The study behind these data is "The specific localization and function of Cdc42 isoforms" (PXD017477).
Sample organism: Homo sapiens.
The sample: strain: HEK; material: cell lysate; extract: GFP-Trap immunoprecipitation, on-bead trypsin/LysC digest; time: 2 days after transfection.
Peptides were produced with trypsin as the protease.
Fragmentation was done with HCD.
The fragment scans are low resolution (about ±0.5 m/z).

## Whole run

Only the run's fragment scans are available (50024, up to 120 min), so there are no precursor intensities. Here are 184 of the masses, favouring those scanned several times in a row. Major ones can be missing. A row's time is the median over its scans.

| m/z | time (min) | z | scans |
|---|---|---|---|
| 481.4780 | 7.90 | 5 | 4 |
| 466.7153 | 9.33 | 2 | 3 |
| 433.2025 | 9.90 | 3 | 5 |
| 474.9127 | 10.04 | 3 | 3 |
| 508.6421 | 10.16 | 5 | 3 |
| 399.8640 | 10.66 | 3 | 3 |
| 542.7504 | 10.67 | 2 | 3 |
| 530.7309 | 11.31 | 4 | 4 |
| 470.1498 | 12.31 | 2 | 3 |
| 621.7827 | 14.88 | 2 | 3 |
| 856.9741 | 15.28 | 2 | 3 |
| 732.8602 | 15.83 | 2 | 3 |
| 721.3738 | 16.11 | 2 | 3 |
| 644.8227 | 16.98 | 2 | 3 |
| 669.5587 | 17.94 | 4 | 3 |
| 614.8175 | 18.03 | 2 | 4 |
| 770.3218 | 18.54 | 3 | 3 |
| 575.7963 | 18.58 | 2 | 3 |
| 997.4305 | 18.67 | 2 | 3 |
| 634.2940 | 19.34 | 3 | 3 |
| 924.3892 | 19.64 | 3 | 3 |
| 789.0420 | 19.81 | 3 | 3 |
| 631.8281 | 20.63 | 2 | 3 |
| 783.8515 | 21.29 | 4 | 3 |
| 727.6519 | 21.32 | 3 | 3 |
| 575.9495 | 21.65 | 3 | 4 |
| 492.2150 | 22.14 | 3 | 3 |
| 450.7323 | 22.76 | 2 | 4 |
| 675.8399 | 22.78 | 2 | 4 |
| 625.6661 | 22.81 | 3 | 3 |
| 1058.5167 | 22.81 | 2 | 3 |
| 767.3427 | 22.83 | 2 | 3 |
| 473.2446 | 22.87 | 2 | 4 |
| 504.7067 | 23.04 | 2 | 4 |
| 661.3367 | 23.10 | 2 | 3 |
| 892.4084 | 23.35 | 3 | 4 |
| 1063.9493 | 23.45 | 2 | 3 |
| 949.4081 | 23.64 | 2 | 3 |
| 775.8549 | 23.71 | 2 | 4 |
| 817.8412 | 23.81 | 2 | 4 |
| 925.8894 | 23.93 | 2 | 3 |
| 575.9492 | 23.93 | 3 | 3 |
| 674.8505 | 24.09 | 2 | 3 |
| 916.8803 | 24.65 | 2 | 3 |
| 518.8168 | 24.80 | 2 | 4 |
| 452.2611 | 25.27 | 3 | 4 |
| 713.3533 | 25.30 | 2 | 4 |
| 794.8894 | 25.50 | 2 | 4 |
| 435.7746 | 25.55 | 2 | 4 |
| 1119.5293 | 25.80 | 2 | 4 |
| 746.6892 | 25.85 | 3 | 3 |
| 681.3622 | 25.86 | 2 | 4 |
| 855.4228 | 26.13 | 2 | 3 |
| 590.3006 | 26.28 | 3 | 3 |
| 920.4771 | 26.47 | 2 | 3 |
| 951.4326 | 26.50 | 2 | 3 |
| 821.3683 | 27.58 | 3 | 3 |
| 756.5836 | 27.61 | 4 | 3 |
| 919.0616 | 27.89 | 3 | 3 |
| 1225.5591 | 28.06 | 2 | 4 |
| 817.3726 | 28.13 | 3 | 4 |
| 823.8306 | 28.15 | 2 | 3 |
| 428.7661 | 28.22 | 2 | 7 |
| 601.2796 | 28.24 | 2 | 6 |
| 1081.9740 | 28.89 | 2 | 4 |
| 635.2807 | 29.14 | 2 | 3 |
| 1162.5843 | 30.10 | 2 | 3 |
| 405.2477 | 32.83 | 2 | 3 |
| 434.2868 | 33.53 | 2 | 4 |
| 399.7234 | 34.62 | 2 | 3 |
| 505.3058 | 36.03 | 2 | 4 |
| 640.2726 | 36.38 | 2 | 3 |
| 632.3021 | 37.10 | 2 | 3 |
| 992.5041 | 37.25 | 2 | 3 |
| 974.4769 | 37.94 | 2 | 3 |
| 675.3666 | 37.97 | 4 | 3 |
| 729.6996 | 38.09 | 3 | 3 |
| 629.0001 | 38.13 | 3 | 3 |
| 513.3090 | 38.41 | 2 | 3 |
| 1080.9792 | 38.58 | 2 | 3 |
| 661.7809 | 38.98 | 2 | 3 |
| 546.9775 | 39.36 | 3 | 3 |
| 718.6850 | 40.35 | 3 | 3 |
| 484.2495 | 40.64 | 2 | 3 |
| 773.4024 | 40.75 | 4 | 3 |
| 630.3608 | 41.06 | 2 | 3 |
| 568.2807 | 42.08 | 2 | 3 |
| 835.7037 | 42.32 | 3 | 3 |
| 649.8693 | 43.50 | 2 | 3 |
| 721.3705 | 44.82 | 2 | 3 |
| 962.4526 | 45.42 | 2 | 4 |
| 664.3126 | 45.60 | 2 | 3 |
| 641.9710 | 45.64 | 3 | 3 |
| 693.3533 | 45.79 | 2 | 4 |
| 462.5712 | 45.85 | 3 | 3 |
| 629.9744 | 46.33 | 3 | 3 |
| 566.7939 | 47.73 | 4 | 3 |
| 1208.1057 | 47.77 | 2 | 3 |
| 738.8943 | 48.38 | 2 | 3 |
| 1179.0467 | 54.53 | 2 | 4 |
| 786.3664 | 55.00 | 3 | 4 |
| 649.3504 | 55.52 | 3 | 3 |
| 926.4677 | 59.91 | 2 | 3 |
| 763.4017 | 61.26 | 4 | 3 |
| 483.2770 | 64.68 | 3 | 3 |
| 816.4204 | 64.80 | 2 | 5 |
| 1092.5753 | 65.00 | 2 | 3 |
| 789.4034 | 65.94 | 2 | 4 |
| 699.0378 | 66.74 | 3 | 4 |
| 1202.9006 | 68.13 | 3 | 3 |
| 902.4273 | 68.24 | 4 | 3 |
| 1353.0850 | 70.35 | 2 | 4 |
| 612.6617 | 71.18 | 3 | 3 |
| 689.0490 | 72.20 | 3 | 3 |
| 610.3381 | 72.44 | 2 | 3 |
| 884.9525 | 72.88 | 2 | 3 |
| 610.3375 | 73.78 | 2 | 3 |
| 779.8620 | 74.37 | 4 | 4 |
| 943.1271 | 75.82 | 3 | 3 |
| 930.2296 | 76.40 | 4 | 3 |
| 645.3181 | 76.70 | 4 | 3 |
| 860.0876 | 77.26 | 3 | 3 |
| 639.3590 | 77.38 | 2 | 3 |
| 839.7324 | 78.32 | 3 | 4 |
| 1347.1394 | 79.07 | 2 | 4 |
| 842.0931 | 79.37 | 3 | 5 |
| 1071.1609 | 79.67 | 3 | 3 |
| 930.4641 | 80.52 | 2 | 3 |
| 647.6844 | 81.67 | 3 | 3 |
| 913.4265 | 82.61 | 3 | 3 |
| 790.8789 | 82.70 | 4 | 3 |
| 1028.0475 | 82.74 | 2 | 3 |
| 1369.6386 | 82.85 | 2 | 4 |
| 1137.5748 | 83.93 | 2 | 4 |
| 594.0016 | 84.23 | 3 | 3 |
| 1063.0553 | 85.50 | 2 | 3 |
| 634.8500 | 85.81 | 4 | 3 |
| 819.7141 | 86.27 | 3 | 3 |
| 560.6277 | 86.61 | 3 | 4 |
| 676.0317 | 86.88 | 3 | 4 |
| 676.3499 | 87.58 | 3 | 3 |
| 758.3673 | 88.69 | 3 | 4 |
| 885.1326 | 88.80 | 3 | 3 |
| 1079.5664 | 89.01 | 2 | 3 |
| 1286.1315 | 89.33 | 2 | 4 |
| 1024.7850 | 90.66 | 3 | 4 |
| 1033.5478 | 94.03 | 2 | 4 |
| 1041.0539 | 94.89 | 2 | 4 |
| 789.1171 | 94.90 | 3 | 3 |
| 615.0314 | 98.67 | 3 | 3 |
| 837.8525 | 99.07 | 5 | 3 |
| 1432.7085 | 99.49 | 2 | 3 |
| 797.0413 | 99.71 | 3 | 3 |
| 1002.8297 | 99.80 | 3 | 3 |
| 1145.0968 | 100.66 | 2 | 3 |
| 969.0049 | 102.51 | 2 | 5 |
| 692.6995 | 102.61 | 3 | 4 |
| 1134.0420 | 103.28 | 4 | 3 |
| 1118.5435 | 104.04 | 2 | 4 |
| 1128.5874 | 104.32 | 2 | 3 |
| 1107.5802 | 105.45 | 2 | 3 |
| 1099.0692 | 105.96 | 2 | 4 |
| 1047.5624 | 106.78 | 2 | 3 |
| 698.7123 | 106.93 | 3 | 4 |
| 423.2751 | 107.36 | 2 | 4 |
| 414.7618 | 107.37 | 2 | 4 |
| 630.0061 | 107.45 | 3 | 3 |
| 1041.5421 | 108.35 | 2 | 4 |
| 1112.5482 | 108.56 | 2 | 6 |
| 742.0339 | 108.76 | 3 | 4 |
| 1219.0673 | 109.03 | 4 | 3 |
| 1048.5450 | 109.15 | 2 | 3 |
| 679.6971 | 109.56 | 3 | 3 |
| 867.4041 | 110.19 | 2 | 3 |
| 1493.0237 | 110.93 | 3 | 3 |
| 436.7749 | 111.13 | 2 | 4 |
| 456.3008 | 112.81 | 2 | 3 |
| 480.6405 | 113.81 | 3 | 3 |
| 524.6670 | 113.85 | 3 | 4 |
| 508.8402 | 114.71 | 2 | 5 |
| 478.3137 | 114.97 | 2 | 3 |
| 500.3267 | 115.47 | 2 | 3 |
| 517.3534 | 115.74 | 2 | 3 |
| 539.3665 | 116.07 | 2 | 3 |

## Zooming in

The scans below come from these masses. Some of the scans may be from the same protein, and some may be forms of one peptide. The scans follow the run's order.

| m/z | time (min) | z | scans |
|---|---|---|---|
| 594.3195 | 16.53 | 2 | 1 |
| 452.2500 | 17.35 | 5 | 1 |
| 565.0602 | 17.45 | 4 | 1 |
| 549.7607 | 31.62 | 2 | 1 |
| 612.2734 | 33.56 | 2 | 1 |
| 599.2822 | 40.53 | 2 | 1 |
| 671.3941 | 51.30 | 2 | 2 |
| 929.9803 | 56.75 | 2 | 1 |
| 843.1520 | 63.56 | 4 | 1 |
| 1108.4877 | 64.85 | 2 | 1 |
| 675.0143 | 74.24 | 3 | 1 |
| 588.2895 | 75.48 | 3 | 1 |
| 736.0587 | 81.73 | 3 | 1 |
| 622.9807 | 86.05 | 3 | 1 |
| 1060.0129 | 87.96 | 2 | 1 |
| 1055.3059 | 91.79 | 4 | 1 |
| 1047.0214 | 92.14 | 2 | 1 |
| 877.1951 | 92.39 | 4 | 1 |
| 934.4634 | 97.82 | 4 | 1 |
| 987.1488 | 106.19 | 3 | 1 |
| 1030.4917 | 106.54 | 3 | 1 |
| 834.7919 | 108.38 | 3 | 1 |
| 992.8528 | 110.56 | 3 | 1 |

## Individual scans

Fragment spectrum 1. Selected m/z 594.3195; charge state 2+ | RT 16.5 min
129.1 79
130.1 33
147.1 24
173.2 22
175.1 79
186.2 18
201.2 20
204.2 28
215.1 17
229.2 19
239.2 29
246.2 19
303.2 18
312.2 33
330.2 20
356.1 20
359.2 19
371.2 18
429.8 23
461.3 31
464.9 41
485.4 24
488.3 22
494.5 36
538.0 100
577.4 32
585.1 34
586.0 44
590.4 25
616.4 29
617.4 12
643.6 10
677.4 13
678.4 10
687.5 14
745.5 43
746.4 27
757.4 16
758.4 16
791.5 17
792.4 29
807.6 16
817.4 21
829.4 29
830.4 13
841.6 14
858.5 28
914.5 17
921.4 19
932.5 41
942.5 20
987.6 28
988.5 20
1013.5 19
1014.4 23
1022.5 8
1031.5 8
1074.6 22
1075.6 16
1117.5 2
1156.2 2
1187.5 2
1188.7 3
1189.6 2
Interpreted peaks: 175.1 [y1 +R], 246.2 [y2 +A], 359.2 [y3 +L], 590.4 [y6 +CGA], 817.4 [y8 +NI], 932.5 [y9 +D], 371.2 [b3 +VRD], 485.4 [b4 +N], 829.4 [b8], 942.5 [b9 +L], 1013.5 [b10 +A], 229.2 [y2-NH3], 239.2 [b2-NH3], 914.5 [y9-H2O or a9], 585.1 [precursor-H2O^2], 830.4 [b8 isotope]
Matches:
1. VRDNICGALAR [very likely, 90%]
Source protein: Importin-4 (IPO4, Q8TEX9)

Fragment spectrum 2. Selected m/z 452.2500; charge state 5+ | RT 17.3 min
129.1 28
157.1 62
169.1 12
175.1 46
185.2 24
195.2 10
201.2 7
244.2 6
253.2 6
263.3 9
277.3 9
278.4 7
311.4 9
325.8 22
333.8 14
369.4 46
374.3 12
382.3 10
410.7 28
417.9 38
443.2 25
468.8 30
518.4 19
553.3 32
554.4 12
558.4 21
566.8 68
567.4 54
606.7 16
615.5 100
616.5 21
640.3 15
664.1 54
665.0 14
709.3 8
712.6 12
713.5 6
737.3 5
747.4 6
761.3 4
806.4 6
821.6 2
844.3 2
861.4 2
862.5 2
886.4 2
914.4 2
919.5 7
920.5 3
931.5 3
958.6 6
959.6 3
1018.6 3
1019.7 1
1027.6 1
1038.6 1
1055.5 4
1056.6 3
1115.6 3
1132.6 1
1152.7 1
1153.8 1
Interpreted peaks: 175.1 [y1 +R], 468.8 [y8^2], 518.4 [y9^2 +V], 1132.6 [y10 +P], 566.8 [y10^2], 615.5 [y11^2 +P], 410.7 [y11^3], 664.1 [y12^2 +P], 443.2 [y12^3], 712.6 [y13^2 +P], 761.3 [y14^2 +P], 185.2 [b2 +AL], 640.3 [b6], 737.3 [b7 +P], 369.4 [b7^2], 417.9 [b8^2 +P], 931.5 [b9 +P], 862.5 [y7-NH3], 919.5 [y8-NH3], 1018.6 [y9-NH3], 1115.6 [y10-NH3], 709.3 [a7], 806.4 [a8], 157.1 [a2 or y1-H2O], 920.5 [y8-NH3 isotope], 1019.7 [y9-NH3 isotope]
Matches:
1. ALDDKPPPPPPPVGNRPSIHR [near certain, 99%]
Source protein: WAS/WASL-interacting protein family member 1 (WIPF1, O43516)

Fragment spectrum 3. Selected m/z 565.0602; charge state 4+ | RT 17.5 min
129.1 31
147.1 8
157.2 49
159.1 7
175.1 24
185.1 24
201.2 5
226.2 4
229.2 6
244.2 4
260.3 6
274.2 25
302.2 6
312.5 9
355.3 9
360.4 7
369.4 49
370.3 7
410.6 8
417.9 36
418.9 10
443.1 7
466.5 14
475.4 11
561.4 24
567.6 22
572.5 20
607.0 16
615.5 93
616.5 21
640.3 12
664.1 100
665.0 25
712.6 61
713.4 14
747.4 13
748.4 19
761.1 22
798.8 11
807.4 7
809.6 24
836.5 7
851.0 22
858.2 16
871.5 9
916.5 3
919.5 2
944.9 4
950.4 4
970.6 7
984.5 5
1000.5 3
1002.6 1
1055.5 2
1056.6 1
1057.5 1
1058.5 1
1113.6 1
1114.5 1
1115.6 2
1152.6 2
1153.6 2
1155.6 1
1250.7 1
Same neutral mass as scan 2, in a different charge state and at about the same time. The peaks in common include that scan's b8^2, y1, y11^2, y11^3, y12^2, y12^3, y13^2 and y14^2.
Interpreted peaks: 175.1 [y1 +R], 615.5 [y11^2], 410.6 [y11^3], 664.1 [y12^2 +P], 443.1 [y12^3], 712.6 [y13^2 +P], 475.4 [y13^3], 761.1 [y14^2 +P], 809.6 [y15^2 +P], 858.2 [y16^2 +P], 572.5 [y16^3], 185.1 [b2 +AL], 640.3 [b6], 369.4 [b7^2 +P], 417.9 [b8^2 +P], 466.5 [b9^2 +P], 748.4 [y6-NH3], 919.5 [y8-NH3], 970.6 [y18-H2O^2], 157.2 [a2 or y1-H2O], 747.4 [b15^2 or y6-H2O]
Matches:
1. ALDDKPPPPPPPVGNRPSIHR [near certain, 99%]
Source protein: WAS/WASL-interacting protein family member 1 (WIPF1, O43516)

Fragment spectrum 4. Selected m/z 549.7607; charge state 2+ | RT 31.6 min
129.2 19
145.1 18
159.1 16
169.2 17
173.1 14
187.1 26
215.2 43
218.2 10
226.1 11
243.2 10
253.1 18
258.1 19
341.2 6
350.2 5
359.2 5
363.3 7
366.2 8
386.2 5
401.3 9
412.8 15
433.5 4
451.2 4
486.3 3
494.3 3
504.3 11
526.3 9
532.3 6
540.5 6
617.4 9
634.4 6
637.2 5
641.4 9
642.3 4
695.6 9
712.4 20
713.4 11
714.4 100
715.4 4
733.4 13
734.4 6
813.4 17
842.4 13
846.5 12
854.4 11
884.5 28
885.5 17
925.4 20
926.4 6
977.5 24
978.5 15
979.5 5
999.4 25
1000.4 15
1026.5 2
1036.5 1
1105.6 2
Interpreted peaks: 363.3 [y3 +ICK], 526.3 [y4 +Y], 641.4 [y5 +D], 712.4 [y6 +A], 813.4 [y7 +T], 884.5 [y8 +A], 999.4 [y9 +D], 215.2 [b2 +VD], 129.2 [y1-H2O], 187.1 [a2], 258.1 [a3], 359.2 [a4], 642.3 [y5 isotope], 713.4 [y6 isotope], 885.5 [y8 isotope], 1000.4 [y9 isotope]
Matches:
1. VDATADYICK [very likely, 90%]
Source protein: ATP-citrate synthase (ACLY, P53396)

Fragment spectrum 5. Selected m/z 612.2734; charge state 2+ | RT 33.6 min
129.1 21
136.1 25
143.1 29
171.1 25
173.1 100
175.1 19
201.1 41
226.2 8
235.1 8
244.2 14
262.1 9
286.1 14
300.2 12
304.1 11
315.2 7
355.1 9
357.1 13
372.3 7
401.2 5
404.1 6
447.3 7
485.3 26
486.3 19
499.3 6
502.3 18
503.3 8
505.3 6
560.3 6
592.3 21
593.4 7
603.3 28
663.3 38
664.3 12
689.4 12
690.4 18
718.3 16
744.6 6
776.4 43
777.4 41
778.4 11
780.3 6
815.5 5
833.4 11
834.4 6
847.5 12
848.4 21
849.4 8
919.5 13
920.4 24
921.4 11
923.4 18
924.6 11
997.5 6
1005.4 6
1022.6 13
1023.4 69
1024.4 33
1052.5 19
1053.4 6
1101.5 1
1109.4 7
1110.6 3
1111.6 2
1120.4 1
Interpreted peaks: 175.1 [y1 +R], 502.3 [y4 +PMV], 603.3 [y5 +T], 718.3 [y6 +D], 833.4 [y7 +D], 920.4 [y8 +S], 1023.4 [y9 +C], 201.1 [b2 +SL], 304.1 [b3 +C], 485.3 [y4-NH3], 815.5 [y7-H2O], 1005.4 [y9-H2O], 286.1 [b3-H2O], 173.1 [a2], 503.3 [y4 isotope], 834.4 [y7 isotope], 921.4 [y8 isotope], 1024.4 [y9 isotope]
Matches:
1. SLCSDDTPMVR [very likely, 90%]
Source protein: Serine/threonine-protein phosphatase 2A 65 kDa regulatory subunit A beta isoform (PPP2R1B, P30154)

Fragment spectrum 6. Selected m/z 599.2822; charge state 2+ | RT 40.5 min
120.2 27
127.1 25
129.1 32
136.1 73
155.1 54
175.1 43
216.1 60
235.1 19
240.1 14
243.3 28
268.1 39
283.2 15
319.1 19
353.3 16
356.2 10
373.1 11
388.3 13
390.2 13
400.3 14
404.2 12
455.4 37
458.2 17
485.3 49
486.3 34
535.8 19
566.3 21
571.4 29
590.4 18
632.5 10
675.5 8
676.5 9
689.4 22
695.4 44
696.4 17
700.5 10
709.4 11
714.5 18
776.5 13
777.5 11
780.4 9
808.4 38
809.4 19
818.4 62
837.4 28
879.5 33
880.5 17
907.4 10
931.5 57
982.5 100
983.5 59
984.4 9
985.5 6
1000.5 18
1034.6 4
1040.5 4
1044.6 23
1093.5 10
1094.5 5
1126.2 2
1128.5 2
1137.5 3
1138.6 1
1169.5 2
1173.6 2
Interpreted peaks: 175.1 [y1 +R], 566.3 [y4 +EYV], 695.4 [y5 +E], 808.4 [y6 +L], 879.5 [y7 +A], 982.5 [y8 +C], 216.1 [b2 +SQ], 319.1 [b3 +C], 390.2 [b4 +A], 1093.5 [y9-NH3], 373.1 [b4-NH3], 485.3 [b5-H2O], 907.4 [b8-NH3], 590.4 [precursor-H2O^2], 136.1 [imm(Y)], 696.4 [y5 isotope], 809.4 [y6 isotope], 880.5 [y7 isotope], 983.5 [y8 isotope], 1094.5 [y9-NH3 isotope]
Matches:
1. SQCALEEYVR [very likely, 90%]
Source protein: COUP transcription factor 2 (NR2F2, P24468) (or a close relative)

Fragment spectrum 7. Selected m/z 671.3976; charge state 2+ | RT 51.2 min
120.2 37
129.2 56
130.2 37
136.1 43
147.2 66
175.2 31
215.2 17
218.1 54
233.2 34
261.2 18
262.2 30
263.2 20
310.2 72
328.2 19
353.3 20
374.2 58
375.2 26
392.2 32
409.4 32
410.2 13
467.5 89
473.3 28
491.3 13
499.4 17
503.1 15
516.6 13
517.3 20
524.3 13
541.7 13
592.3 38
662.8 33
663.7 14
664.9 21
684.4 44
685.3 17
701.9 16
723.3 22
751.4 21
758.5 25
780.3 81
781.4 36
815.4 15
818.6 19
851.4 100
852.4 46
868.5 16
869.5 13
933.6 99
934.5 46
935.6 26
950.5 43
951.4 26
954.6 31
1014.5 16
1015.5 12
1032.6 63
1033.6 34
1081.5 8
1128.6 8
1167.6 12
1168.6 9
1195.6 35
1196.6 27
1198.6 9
Interpreted peaks: 147.2 [y1 +K], 517.3 [y4 +EQL], 758.5 [y6 +IQ], 1014.5 [y8 +KQ], 328.2 [b3 +KQA], 954.6 [b8], 1195.6 [b10 +QL], 129.2 [y1-H2O], 868.5 [y7-H2O], 310.2 [b3-H2O], 662.8 [precursor-H2O^2], 1015.5 [y8 isotope], 1196.6 [b10 isotope]
Matches:
1. KQAKQIQEQLK [toss-up, 55%]
Source protein: Pro-neuregulin-3, membrane-bound isoform (NRG3, P56975), if the peptide is right

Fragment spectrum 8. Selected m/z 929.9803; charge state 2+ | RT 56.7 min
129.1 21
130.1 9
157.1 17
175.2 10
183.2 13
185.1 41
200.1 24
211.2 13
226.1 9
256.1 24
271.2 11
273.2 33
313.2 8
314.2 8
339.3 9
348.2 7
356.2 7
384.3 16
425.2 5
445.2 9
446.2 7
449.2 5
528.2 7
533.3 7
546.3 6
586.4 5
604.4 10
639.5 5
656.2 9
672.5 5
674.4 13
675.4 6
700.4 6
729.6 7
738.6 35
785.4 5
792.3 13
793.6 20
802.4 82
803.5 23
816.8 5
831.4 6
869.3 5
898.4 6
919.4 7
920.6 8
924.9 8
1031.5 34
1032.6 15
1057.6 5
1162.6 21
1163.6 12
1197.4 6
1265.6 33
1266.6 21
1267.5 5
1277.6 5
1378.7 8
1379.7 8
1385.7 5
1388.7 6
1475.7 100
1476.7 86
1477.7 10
Interpreted peaks: 175.2 [y1 +R], 446.2 [y4 +GTL], 533.3 [y5 +S], 604.4 [y6 +A], 802.4 [y8 +PT], 1031.5 [y10 +TQ], 1162.6 [y11 +M], 1265.6 [y12 +C], 1378.7 [y13 +L], 1475.7 [y14 +P], 738.6 [y14^2], 185.1 [b2 +LA], 256.1 [b3 +A], 384.3 [b4 +Q], 1057.6 [b10], 271.2 [y2-NH3], 586.4 [y6-H2O], 785.4 [y8-NH3], 793.6 [y15-H2O^2], 356.2 [a4], 1385.7 [a14], 157.1 [a2 or y1-H2O], 803.5 [y8 isotope], 1032.6 [y10 isotope], 1163.6 [y11 isotope], 1266.6 [y12 isotope], 1379.7 [y13 isotope], 1476.7 [y14 isotope]
Matches:
1. LAAQPLCMTQPTASGTLR [very likely, 90%]
Source protein: Rhotekin (RTKN, Q9BST9)

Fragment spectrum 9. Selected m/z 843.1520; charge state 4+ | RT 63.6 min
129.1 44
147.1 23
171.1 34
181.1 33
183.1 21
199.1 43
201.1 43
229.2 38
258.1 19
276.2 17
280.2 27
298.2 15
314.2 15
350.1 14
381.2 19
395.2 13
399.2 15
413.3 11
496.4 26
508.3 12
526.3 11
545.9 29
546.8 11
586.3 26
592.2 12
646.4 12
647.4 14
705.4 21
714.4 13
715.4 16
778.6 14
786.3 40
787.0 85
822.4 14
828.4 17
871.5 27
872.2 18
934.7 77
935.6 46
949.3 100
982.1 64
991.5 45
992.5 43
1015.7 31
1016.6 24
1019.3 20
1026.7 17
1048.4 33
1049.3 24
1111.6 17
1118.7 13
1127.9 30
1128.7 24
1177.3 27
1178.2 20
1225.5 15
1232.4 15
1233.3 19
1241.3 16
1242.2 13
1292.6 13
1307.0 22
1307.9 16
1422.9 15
Interpreted peaks: 147.1 [y1 +K], 276.2 [y2 +E], 646.4 [y5 +EQI], 991.5 [y9], 496.4 [y9^2], 545.9 [y10^2 +V], 1292.6 [y12 +SD], 828.4 [y15^2 +VTY], 1127.9 [y20^2], 1177.3 [y21^2 +V], 1241.3 [y22^2 +Q], 1307.0 [y23^2 +M], 1422.9 [y25^2 +TM], 982.1 [y26^3 +V], 1015.7 [y27^3 +T], 229.2 [b2 +ID], 526.3 [b5 +PTV], 129.1 [y1-H2O], 258.1 [y2-H2O], 1118.7 [y20-H2O^2], 508.3 [b5-H2O], 201.1 [a2], 298.2 [a3], 399.2 [a4], 871.5 [b8-H2O or y23^3], 934.7 [y17^2 or y8]
Matches:
1. IDPTVTMMQVEEKPDVTYSDVGGCKEQIEK [very likely, 90%]
Source protein: 26S proteasome regulatory subunit 7 (PSMC2, P35998)

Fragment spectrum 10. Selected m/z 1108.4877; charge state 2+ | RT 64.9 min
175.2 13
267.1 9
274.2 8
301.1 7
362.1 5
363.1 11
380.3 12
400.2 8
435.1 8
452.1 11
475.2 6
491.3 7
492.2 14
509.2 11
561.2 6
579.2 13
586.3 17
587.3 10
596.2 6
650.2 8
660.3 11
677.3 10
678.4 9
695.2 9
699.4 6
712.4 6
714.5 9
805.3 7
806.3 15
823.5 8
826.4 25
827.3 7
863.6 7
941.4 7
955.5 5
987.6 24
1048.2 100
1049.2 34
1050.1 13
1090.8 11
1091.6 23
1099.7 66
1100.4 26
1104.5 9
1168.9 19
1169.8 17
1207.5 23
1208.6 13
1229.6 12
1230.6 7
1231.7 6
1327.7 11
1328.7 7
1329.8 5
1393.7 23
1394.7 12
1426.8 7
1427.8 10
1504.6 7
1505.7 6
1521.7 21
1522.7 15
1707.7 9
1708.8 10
Interpreted peaks: 175.2 [y1 +R], 452.1 [y3 +NY], 712.4 [y5 +FI], 826.4 [y6 +N], 941.4 [y7 +D], 1104.5 [y8 +Y], 1207.5 [y9 +C], 1393.7 [y10 +W], 1521.7 [y11 +Q], 1707.7 [y13 +SV], 987.6 [y15^2 +HE], 380.3 [b3 +QNH], 509.2 [b4 +E], 596.2 [b5 +S], 695.2 [b6 +V], 823.5 [b7 +Q], 435.1 [y3-NH3], 362.1 [b3-H2O], 363.1 [b3-NH3], 491.3 [b4-H2O], 492.2 [b4-NH3], 579.2 [b5-NH3], 677.3 [b6-H2O], 805.3 [b7-H2O], 806.3 [b7-NH3], 1099.7 [precursor-H2O^2], 827.3 [y6 isotope], 1208.6 [y9 isotope], 1394.7 [y10 isotope], 1522.7 [y11 isotope], 1708.8 [y13 isotope]
Matches:
1. QNHESVQWCYDNFINYR [very likely, 90%]
Source protein: ATP-dependent RNA helicase DHX15 (DHX15, O43143)

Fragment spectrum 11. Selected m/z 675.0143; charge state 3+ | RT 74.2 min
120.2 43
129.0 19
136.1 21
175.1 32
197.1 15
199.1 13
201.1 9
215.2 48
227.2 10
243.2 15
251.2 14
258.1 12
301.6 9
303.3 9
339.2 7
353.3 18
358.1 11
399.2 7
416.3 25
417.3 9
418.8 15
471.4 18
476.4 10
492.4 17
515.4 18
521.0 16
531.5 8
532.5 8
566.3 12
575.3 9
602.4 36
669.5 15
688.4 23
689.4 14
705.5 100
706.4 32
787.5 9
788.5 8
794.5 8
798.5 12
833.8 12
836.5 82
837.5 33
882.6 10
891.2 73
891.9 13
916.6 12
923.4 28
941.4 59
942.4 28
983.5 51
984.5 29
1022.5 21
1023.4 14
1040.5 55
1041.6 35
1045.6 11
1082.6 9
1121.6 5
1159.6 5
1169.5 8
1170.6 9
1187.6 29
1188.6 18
Interpreted peaks: 175.1 [y1 +R], 303.3 [y2 +K], 416.3 [y3 +L], 515.4 [y4 +V], 258.1 [y4^2], 602.4 [y5 +S], 705.5 [y6 +C], 353.3 [y6^2], 836.5 [y7 +M], 418.8 [y7^2], 983.5 [y8 +F], 492.4 [y8^2], 1082.6 [y9 +V], 798.5 [y13^2], 833.8 [y14^2 +A], 891.2 [y15^2 +N], 243.2 [b2 +EL], 941.4 [b8], 471.4 [b8^2], 1040.5 [b9 +V], 521.0 [b9^2], 1187.6 [b10 +F], 399.2 [y3-NH3], 688.4 [y6-NH3], 339.2 [b3-H2O], 566.3 [b5-H2O], 923.4 [b8-H2O], 1022.5 [b9-H2O], 1169.5 [b10-H2O], 215.2 [a2], 1159.6 [a10], 120.2 [imm(F)], 417.3 [y3 isotope], 706.4 [y6 isotope], 837.5 [y7 isotope], 942.4 [b8 isotope], 984.5 [y8 isotope], 1023.4 [b9-H2O isotope], 1041.6 [b9 isotope], 1188.6 [b10 isotope]
Matches:
1. ELNARPMEVFMCSVLKR [very likely, 90%]
Source protein: Small COPII coat GTPase SAR1A (SAR1A, Q9NR31)

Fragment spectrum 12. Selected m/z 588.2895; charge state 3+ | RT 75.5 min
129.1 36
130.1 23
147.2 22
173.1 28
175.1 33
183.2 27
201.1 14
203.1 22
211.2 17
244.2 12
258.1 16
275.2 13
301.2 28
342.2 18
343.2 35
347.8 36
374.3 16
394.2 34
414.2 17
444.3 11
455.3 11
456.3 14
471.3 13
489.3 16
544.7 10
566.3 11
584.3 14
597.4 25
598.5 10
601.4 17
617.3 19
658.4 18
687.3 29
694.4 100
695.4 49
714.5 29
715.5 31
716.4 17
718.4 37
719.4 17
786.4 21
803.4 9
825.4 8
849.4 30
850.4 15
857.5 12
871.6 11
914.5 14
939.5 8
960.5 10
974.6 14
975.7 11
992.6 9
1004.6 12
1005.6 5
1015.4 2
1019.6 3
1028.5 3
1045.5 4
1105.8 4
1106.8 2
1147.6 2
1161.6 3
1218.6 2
Interpreted peaks: 147.2 [y1 +K], 275.2 [y2 +Q], 374.3 [y3 +V], 489.3 [y4 +D], 617.3 [y5 +Q], 718.4 [y6 +T], 849.4 [y7 +M], 825.4 [y14^2], 211.2 [b2 +LP], 455.3 [b4 +LM], 584.3 [b5 +E], 687.3 [b6 +C], 786.4 [b7 +V], 914.5 [b8 +Q], 1045.5 [b9 +M], 129.1 [y1-H2O], 471.3 [y4-H2O], 960.5 [y8-NH3], 1161.6 [y10-H2O], 566.3 [b5-H2O], 1028.5 [b9-NH3], 183.2 [a2], 719.4 [y6 isotope], 850.4 [y7 isotope]
Matches:
1. LPLMECVQMTQDVQK [very likely, 90%]
Source protein: ATP-dependent 6-phosphofructokinase, platelet type (PFKP, Q01813)

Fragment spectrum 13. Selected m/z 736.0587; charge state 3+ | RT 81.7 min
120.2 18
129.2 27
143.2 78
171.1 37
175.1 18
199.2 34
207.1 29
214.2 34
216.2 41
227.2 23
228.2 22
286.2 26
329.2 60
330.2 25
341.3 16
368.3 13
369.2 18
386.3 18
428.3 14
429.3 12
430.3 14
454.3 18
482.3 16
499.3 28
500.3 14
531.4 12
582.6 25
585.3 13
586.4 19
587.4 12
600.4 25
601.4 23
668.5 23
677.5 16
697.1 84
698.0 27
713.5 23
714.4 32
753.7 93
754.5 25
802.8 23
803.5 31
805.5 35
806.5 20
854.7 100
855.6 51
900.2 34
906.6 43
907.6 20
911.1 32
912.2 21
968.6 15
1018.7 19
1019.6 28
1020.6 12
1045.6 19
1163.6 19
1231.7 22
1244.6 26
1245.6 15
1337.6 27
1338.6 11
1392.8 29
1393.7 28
Interpreted peaks: 677.5 [y5], 805.5 [y7 +GA], 906.6 [y8 +T], 1019.6 [y9 +L], 1163.6 [y11 +GS], 582.6 [y11^2], 668.5 [y13^2 +GD], 1392.8 [y14 +G], 697.1 [y14^2], 753.7 [y15^2 +I], 854.7 [y17^2 +CV], 911.1 [y18^2 +L], 1018.7 [y20^2 +TN], 171.1 [b2 +GI], 386.3 [b4 +TN], 499.3 [b5 +L], 129.2 [y1-H2O], 286.2 [y2-NH3], 368.3 [b4-H2O], 369.2 [b4-NH3], 482.3 [b5-NH3], 143.2 [a2], 585.3 [b13-H2O^2 or b6-NH3], 120.2 [imm(F)], 806.5 [y7 isotope], 907.6 [y8 isotope], 1020.6 [y9 isotope], 1393.7 [y14 isotope]
Matches:
1. GITNLCVIGGDGSLTGANLFRK [very likely, 90%]
Source protein: ATP-dependent 6-phosphofructokinase, platelet type (PFKP, Q01813)

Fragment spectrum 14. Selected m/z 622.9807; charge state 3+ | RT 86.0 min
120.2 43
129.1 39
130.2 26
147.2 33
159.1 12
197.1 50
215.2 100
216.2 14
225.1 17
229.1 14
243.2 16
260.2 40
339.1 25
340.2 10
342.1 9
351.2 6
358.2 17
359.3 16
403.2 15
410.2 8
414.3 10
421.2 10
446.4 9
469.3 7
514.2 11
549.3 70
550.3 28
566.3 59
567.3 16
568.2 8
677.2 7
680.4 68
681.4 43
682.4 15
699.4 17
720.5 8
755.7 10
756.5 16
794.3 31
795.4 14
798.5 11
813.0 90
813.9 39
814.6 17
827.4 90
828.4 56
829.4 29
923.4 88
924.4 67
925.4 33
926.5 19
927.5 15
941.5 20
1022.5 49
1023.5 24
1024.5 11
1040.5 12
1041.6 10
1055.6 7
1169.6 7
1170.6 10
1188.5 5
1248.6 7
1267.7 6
Against scan 11, the neutral mass is about 156.10 Da lighter. Recurring here: scan 11's b8 and b9. Moved by the same mass: that scan's y2 to 147.2 (y1 here), y3 to 260.2 (y2 here), y4 to 359.3 (y3 here), y5 to 446.4 (y4 here), y6 to 549.3 (y5 here).
Interpreted peaks: 147.2 [y1 +K], 260.2 [y2 +L], 359.3 [y3 +V], 446.4 [y4 +S], 549.3 [y5 +C], 680.4 [y6 +M], 827.4 [y7 +F], 414.3 [y7^2], 1055.6 [y9 +EV], 720.5 [y12^2 +RPM], 813.0 [y14^2 +NA], 941.5 [b8], 1040.5 [b9 +V], 129.1 [y1-H2O], 225.1 [b2-H2O], 339.1 [b3-H2O], 410.2 [b4-H2O], 566.3 [b5-H2O], 923.4 [b8-H2O], 1022.5 [b9-H2O], 215.2 [a2], 243.2 [b2 or y2-NH3], 120.2 [imm(F)], 550.3 [y5 isotope], 828.4 [y7 isotope], 924.4 [b8-H2O isotope], 1023.5 [b9-H2O isotope], 1041.6 [b9 isotope]
Matches:
1. ELNARPMEVFMCSVLK [very likely, 90%]
Source protein: Small COPII coat GTPase SAR1A (SAR1A, Q9NR31)

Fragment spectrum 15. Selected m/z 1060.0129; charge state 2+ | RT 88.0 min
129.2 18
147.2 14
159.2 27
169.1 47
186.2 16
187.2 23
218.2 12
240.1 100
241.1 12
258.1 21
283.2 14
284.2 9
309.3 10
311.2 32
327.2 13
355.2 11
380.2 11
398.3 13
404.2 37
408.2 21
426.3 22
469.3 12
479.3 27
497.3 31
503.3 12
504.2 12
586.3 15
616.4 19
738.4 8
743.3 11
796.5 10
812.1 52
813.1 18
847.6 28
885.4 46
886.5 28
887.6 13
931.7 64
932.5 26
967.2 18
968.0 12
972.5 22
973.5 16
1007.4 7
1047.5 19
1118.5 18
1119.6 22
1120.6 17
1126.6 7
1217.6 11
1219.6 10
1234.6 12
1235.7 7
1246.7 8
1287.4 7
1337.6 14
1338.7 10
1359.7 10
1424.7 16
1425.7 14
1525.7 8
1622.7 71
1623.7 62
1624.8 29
Interpreted peaks: 147.2 [y1 +K], 218.2 [y2 +A], 404.2 [y3 +W], 503.3 [y4 +V], 616.4 [y5 +L], 972.5 [y9], 1119.6 [y10 +F], 1234.6 [y11 +D], 1337.6 [y12 +C], 1424.7 [y13 +S], 1525.7 [y14 +T], 1622.7 [y15 +P], 812.1 [y15^2], 847.6 [y16^2 +A], 931.7 [y18^2 +PA], 967.2 [y19^2 +A], 187.2 [b2 +SV], 258.1 [b3 +A], 355.2 [b4 +P], 426.3 [b5 +A], 497.3 [b6 +A], 129.2 [y1-H2O], 1007.4 [y20-H2O^2], 169.1 [b2-H2O], 240.1 [b3-H2O], 408.2 [b5-H2O], 479.3 [b6-H2O], 327.2 [a4], 398.3 [a5], 469.3 [a6], 885.4 [y8 or b10], 973.5 [y9 isotope], 1120.6 [y10 isotope], 1235.7 [y11 isotope], 1338.7 [y12 isotope], 1425.7 [y13 isotope], 1623.7 [y15 isotope]
Matches:
1. SVAPAAPTSCDFSPGDLVWAK [very likely, 90%]
Source protein: DNA mismatch repair protein Msh6 (MSH6, P52701)

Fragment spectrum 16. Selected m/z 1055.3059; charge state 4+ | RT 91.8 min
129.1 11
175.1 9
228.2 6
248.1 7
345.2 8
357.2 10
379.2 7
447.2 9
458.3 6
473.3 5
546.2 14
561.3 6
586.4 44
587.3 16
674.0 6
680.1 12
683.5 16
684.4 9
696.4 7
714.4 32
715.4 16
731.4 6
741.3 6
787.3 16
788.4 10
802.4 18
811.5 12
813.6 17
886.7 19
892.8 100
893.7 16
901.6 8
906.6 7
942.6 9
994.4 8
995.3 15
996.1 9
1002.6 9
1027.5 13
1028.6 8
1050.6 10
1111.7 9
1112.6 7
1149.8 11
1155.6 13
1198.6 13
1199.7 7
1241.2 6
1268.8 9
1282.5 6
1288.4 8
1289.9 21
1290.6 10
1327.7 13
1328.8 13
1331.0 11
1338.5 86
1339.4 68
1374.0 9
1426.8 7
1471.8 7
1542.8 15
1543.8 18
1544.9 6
Interpreted peaks: 175.1 [y1 +R], 345.2 [y3 +VA], 473.3 [y4 +Q], 586.4 [y5 +L], 683.5 [y6 +P], 811.5 [y7 +Q], 1027.5 [y9 +SE], 1155.6 [y10 +Q], 1268.8 [y11 +L], 813.6 [y14^2 +KQT], 906.6 [y16^2 +AD], 1241.2 [y22^2], 1289.9 [y23^2 +P], 1338.5 [y24^2 +P], 892.8 [y24^3], 1374.0 [y25^2 +A], 1331.0 [y37^3], 357.2 [b3 +INE], 741.3 [b7], 680.1 [b13^2], 1471.8 [b14 +L], 1542.8 [b15 +A], 1111.7 [b21^2], 1050.6 [precursor-H2O^4], 587.3 [y5 isotope], 684.4 [y6 isotope], 1028.6 [y9 isotope], 1543.8 [b15 isotope]
Matches:
1. INELTGIKESDTGLAPPALWDLAADKQTLQSEQPLQVAR with an M+1 precursor [toss-up, 50%]
2. INELTGIKESDTGLAPPALWDLAADKQ[Deamidated]TLQSEQPLQVAR [long shot, 30%]
A deamidated peptide is hard to tell from a heavier isotope of the unmodified one.
Source protein: 26S proteasome regulatory subunit 7 (PSMC2, P35998), if the peptide is right

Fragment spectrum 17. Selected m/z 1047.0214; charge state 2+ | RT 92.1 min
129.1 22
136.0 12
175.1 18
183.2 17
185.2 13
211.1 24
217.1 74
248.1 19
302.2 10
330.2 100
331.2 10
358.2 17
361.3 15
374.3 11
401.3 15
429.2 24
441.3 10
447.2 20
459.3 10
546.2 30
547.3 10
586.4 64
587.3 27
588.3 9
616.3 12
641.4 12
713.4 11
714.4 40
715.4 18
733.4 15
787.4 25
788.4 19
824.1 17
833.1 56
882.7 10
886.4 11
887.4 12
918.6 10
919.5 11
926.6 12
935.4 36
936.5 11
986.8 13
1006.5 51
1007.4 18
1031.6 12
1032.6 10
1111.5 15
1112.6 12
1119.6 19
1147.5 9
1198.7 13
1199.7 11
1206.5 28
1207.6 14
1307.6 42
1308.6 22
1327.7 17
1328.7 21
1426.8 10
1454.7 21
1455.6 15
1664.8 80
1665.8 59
Interpreted peaks: 175.1 [y1 +R], 361.3 [y3 +SV], 733.4 [y6 +EQD], 935.4 [y8 +SD], 1006.5 [y9 +A], 1119.6 [y10 +L], 1206.5 [y11 +S], 1307.6 [y12 +T], 1454.7 [y13 +F], 1664.8 [y15 +PL], 833.1 [y15^2], 882.7 [y16^2 +V], 217.1 [b2 +SE], 330.2 [b3 +I], 429.2 [b4 +V], 887.4 [b8], 459.3 [y4-NH3], 824.1 [y15-H2O^2], 302.2 [a3], 401.3 [a4], 936.5 [y8 isotope], 1007.4 [y9 isotope], 1207.6 [y11 isotope], 1308.6 [y12 isotope], 1455.6 [y13 isotope], 1665.8 [y15 isotope]
Matches:
1. SEIVPLFTSLASDEQDSVR [near certain, 99%]
Source protein: Serine/threonine-protein phosphatase 2A 65 kDa regulatory subunit A beta isoform (PPP2R1B, P30154)

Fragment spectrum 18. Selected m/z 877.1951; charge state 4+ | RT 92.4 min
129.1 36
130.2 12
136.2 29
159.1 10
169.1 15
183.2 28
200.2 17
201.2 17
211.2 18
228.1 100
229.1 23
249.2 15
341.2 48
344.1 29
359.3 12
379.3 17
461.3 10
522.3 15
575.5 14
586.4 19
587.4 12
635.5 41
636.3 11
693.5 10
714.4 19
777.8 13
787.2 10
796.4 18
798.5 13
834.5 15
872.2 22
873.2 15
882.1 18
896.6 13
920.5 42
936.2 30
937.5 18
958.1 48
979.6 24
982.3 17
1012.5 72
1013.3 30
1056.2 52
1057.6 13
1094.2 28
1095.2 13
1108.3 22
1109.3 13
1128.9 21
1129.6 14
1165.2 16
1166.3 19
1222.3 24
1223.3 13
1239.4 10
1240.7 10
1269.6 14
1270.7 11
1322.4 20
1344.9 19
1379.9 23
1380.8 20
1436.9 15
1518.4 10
Interpreted peaks: 461.3 [y3 +WQK], 798.5 [y6 +HEA], 1269.6 [y10], 979.6 [y16^2], 1108.3 [y18^2 +EK], 1222.3 [y20^2 +DL], 1322.4 [y22^2 +SI], 1379.9 [y23^2 +D], 920.5 [y23^3], 958.1 [y24^3 +I], 1012.5 [y25^3 +Y], 1056.2 [y26^3 +M], 228.1 [b2 +LN], 341.2 [b3 +L], 129.1 [y1-H2O], 937.5 [b16-H2O^2], 200.2 [a2], 635.5 [b5 or y10^2], 882.1 [b15^2 or y22^3], 136.2 [imm(Y)], 159.1 [imm(W)], 1270.7 [y10 isotope]
Matches:
1. LNLMYIDSIDLEKITETEDPVKFHEAWQK [near certain, 99%]
Source protein: CTP synthase 2 (CTPS2, Q9NRF8)

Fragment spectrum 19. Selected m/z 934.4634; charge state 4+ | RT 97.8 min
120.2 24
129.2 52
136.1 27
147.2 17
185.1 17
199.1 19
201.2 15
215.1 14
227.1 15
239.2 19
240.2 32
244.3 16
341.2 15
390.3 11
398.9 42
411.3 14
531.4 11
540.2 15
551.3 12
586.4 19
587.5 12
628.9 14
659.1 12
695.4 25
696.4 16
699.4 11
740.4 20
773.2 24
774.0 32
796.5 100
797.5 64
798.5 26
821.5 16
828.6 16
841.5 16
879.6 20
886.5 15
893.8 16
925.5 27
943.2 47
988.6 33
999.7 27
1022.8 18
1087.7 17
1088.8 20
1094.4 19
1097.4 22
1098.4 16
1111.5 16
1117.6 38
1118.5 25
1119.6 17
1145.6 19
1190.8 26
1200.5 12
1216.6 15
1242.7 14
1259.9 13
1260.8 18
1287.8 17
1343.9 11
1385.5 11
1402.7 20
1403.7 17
Interpreted peaks: 147.2 [y1 +K], 411.3 [y3 +TY], 540.2 [y4 +E], 740.4 [y6 +SL], 841.5 [y7 +T], 988.6 [y8 +F], 1117.6 [y9 +E], 1216.6 [y10 +V], 1402.7 [y12 +GE], 531.4 [b5], 659.1 [b12^2], 943.2 [b18^2], 999.7 [b19^2 +I], 129.2 [y1-H2O], 925.5 [b9-NH3], 120.2 [imm(F)], 136.1 [imm(Y)], 1118.5 [y9 isotope], 1403.7 [y12 isotope]
Matches:
1. SSLKDPEKGMWGLVNNAGISTFGEVEFTSLETYK [near certain, 99%]
Source protein: D-beta-hydroxybutyrate dehydrogenase, mitochondrial (BDH1, Q02338)

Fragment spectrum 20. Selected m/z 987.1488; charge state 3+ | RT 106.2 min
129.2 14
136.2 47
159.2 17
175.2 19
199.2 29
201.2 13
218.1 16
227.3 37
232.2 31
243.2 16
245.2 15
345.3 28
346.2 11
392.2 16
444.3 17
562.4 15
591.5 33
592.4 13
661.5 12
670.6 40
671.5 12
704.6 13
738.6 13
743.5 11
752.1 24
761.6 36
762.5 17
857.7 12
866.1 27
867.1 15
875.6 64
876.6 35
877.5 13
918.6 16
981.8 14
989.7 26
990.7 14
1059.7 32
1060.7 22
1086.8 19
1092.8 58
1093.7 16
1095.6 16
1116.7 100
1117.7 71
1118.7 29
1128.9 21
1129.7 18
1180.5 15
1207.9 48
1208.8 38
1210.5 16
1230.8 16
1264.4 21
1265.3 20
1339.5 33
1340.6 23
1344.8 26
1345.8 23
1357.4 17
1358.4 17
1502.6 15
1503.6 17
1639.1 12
Interpreted peaks: 175.2 [y1 +R], 232.2 [y2 +G], 345.3 [y3 +L], 444.3 [y4 +V], 591.5 [y5 +F], 704.6 [y6 +I], 761.6 [y7 +G], 875.6 [y8 +N], 1059.7 [y10 +AL], 1116.7 [y11 +G], 1344.8 [y13 +DI], 218.1 [b2 +NC], 1095.6 [b10], 1210.5 [b11 +D], 1339.5 [b12 +E], 670.6 [b12^2], 1502.6 [b13 +Y], 752.1 [b13^2], 866.1 [b15^2 +ID], 1128.9 [b21^2], 201.2 [b2-NH3], 743.5 [y7-H2O or b13-NH3^2], 136.2 [imm(Y)], 592.4 [y5 isotope], 762.5 [y7 isotope], 876.6 [y8 isotope], 1060.7 [y10 isotope], 1117.7 [y11 isotope], 1340.6 [b12 isotope], 1345.8 [y13 isotope], 1503.6 [b13 isotope]
Matches:
1. NCGSFTREEADEYIDIGALNGIFVLGR [very likely, 90%]
Source protein: ATP-citrate synthase (ACLY, P53396)

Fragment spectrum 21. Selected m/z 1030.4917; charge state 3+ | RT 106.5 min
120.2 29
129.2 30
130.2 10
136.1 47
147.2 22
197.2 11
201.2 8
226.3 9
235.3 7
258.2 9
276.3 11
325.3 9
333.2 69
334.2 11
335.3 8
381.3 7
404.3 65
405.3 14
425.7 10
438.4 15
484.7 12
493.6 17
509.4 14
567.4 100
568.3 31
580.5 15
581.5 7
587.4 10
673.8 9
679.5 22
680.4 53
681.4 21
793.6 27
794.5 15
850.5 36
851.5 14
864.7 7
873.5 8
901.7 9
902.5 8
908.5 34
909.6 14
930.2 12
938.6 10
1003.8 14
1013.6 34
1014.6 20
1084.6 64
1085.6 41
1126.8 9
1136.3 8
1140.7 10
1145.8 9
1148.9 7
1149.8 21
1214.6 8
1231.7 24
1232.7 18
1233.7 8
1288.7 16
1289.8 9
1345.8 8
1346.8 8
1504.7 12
Interpreted peaks: 147.2 [y1 +K], 276.3 [y2 +E], 333.2 [y3 +G], 404.3 [y4 +A], 567.4 [y5 +Y], 680.4 [y6 +I], 908.5 [y8 +DI], 901.7 [y17^2], 930.2 [y18^2 +G], 1003.8 [y19^2 +F], 226.3 [b2 +KP], 325.3 [b3 +V], 438.4 [b4 +I], 509.4 [b5 +A], 580.5 [b6 +A], 679.5 [b7 +V], 850.5 [b9 +NG], 425.7 [b9^2], 1013.6 [b10 +Y], 1084.6 [b11 +A], 1231.7 [b12 +F], 1288.7 [b13 +G], 1345.8 [b14 +G], 129.2 [y1-H2O], 258.2 [y2-H2O], 1214.6 [b12-NH3], 793.6 [y7 or b8], 120.2 [imm(F)], 136.1 [imm(Y)], 405.3 [y4 isotope], 568.3 [y5 isotope], 581.5 [b6 isotope], 681.4 [y6 isotope], 851.5 [b9 isotope], 909.6 [y8 isotope], 1014.6 [b10 isotope], 1085.6 [b11 isotope], 1232.7 [b12 isotope], 1289.8 [b13 isotope], 1346.8 [b14 isotope]
Matches:
1. KPVIAAVNGYAFGGGCE[-18.0106]LAMM[+15.9949]CDIIYAGEK [long shot, 20%]
2. KPVIAAVNGYAFGGGCELAMM[+15.9949]CD[-18.0106]IIYAGEK [long shot, 10%]
The site of the modification is ambiguous.
Source protein: Enoyl-CoA hydratase, mitochondrial (ECHS1, P30084), if the peptide is right

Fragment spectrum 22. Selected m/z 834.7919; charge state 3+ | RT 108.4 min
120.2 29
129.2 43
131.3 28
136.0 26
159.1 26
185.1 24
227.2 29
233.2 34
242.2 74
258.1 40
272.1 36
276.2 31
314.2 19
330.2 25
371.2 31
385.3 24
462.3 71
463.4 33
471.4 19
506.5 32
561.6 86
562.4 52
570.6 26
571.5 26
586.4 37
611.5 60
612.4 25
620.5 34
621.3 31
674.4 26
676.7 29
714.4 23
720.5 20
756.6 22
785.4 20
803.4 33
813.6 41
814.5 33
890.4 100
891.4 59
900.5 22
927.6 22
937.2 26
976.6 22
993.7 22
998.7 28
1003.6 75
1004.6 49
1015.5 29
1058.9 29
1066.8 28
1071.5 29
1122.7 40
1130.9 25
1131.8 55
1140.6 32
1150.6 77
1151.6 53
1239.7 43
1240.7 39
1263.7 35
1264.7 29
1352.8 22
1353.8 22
Interpreted peaks: 276.2 [y2 +EK], 462.3 [y3 +W], 674.4 [y5 +IV], 803.4 [y6 +E], 890.4 [y7 +S], 1003.6 [y8 +L], 1150.6 [y9 +F], 1263.7 [y10 +L], 1066.8 [y18^2], 242.2 [b2 +LQ], 371.2 [b3 +E], 1140.6 [b10], 1239.7 [b11 +V], 620.5 [b11^2], 1352.8 [b12 +L], 676.7 [b12^2], 129.2 [y1-H2O], 785.4 [y6-H2O], 120.2 [imm(F)], 159.1 [imm(W)], 891.4 [y7 isotope], 1004.6 [y8 isotope], 1151.6 [y9 isotope], 1240.7 [b11 isotope], 1264.7 [y10 isotope], 1353.8 [b12 isotope]
Matches:
1. LQELADRNVTVLFLSEIVWEK [near certain, 99%]
Source protein: Origin recognition complex subunit 5 (ORC5, O43913)

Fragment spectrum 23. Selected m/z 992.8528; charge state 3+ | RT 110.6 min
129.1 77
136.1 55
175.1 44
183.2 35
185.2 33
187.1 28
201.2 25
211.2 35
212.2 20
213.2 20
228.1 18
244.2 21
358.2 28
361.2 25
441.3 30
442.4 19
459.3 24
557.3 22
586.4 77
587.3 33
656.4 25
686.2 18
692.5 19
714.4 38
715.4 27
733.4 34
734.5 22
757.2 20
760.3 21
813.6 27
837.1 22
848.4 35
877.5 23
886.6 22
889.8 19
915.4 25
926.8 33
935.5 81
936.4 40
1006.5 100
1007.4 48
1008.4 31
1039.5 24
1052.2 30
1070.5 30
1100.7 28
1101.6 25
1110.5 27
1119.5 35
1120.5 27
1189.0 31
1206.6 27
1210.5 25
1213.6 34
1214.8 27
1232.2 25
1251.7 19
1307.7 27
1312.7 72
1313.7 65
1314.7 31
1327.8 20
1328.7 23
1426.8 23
Relative to scan 17, this peptide measures about 883.51 Da heavier. The peaks in common include that scan's y1, y3, y6, y8, y9, y10, y11 and y12. Shifted by that mass: that scan's b2 to 1100.7 (b10 here), b3 to 1213.6 (b11 here), b4 to 1312.7 (b12 here).
Interpreted peaks: 175.1 [y1 +R], 361.2 [y3 +SV], 733.4 [y6 +EQD], 848.4 [y7 +D], 935.5 [y8 +S], 1006.5 [y9 +A], 1119.5 [y10 +L], 1206.6 [y11 +S], 1307.7 [y12 +T], 228.1 [b4^2], 1100.7 [b10], 1213.6 [b11 +I], 1312.7 [b12 +V], 1251.7 [b23^2], 185.2 [a2], 459.3 [y4-NH3 or y8-H2O^2], 936.4 [y8 isotope], 1007.4 [y9 isotope], 1120.5 [y10 isotope], 1214.8 [b11 isotope], 1313.7 [b12 isotope]
Matches:
1. VLELDSVKSEIVPLFTSLASDEQDSVR [near certain, 99%]
Source protein: Serine/threonine-protein phosphatase 2A 65 kDa regulatory subunit A beta isoform (PPP2R1B, P30154)

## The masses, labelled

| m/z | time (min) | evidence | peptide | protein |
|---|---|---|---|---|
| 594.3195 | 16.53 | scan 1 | VRDNICGALAR | IPO4 |
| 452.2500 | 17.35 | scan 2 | ALDDKPPPPPPPVGNRPSIHR | WIPF1 |
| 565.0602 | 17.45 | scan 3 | ALDDKPPPPPPPVGNRPSIHR | WIPF1 |
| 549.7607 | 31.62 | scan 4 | VDATADYICK | ACLY |
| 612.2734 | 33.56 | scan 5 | SLCSDDTPMVR | PPP2R1B |
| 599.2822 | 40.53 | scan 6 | SQCALEEYVR | NR2F2 (or a close relative) |
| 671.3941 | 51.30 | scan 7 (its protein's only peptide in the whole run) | KQAKQIQEQLK (uncertain) | NRG3, if the peptide is right (rests on one peptide) |
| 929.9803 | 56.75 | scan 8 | LAAQPLCMTQPTASGTLR | RTKN |
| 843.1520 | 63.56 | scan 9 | IDPTVTMMQVEEKPDVTYSDVGGCKEQIEK | PSMC2 |
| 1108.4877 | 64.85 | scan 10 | QNHESVQWCYDNFINYR | DHX15 |
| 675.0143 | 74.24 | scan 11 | ELNARPMEVFMCSVLKR | SAR1A |
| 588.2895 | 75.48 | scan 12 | LPLMECVQMTQDVQK | PFKP |
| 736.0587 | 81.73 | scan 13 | GITNLCVIGGDGSLTGANLFRK | PFKP |
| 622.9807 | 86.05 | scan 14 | ELNARPMEVFMCSVLK | SAR1A |
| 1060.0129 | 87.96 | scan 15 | SVAPAAPTSCDFSPGDLVWAK | MSH6 |
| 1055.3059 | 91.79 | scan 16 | INELTGIKESDTGLAPPALWDLAADKQTLQSEQPLQVAR with an M+1 precursor (only a guess) | PSMC2, if the peptide is right |
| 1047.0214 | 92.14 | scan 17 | SEIVPLFTSLASDEQDSVR | PPP2R1B |
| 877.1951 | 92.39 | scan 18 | LNLMYIDSIDLEKITETEDPVKFHEAWQK | CTPS2 |
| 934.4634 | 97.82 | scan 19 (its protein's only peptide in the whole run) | SSLKDPEKGMWGLVNNAGISTFGEVEFTSLETYK | BDH1 (rests on one peptide) |
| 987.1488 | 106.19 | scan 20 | NCGSFTREEADEYIDIGALNGIFVLGR | ACLY |
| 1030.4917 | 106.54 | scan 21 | KPVIAAVNGYAFGGGCE[-18.0106]LAMM[+15.9949]CDIIYAGEK (only a guess) | ECHS1, if the peptide is right |
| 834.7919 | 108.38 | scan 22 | LQELADRNVTVLFLSEIVWEK | ORC5 |
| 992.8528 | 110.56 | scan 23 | VLELDSVKSEIVPLFTSLASDEQDSVR | PPP2R1B |

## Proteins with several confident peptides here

- Scans 4 and 20: 2 peptides of ATP-citrate synthase (ACLY, P53396). These scans cover residues 221-230 and 1039-1065 of its 1101 residues.
- Scans 5, 17 and 23: 3 peptides of Serine/threonine-protein phosphatase 2A 65 kDa regulatory subunit A beta isoform (PPP2R1B, P30154). These scans cover residues 184-194 and 207-233 of its 601 residues.
- Scans 11 and 14: 2 peptides of Small COPII coat GTPase SAR1A (SAR1A, Q9NR31). These scans cover residues 167-183 of its 198 residues.
- Scans 12 and 13: 2 peptides of ATP-dependent 6-phosphofructokinase, platelet type (PFKP, Q01813). These scans cover residues 118-139 and 355-369 of its 784 residues.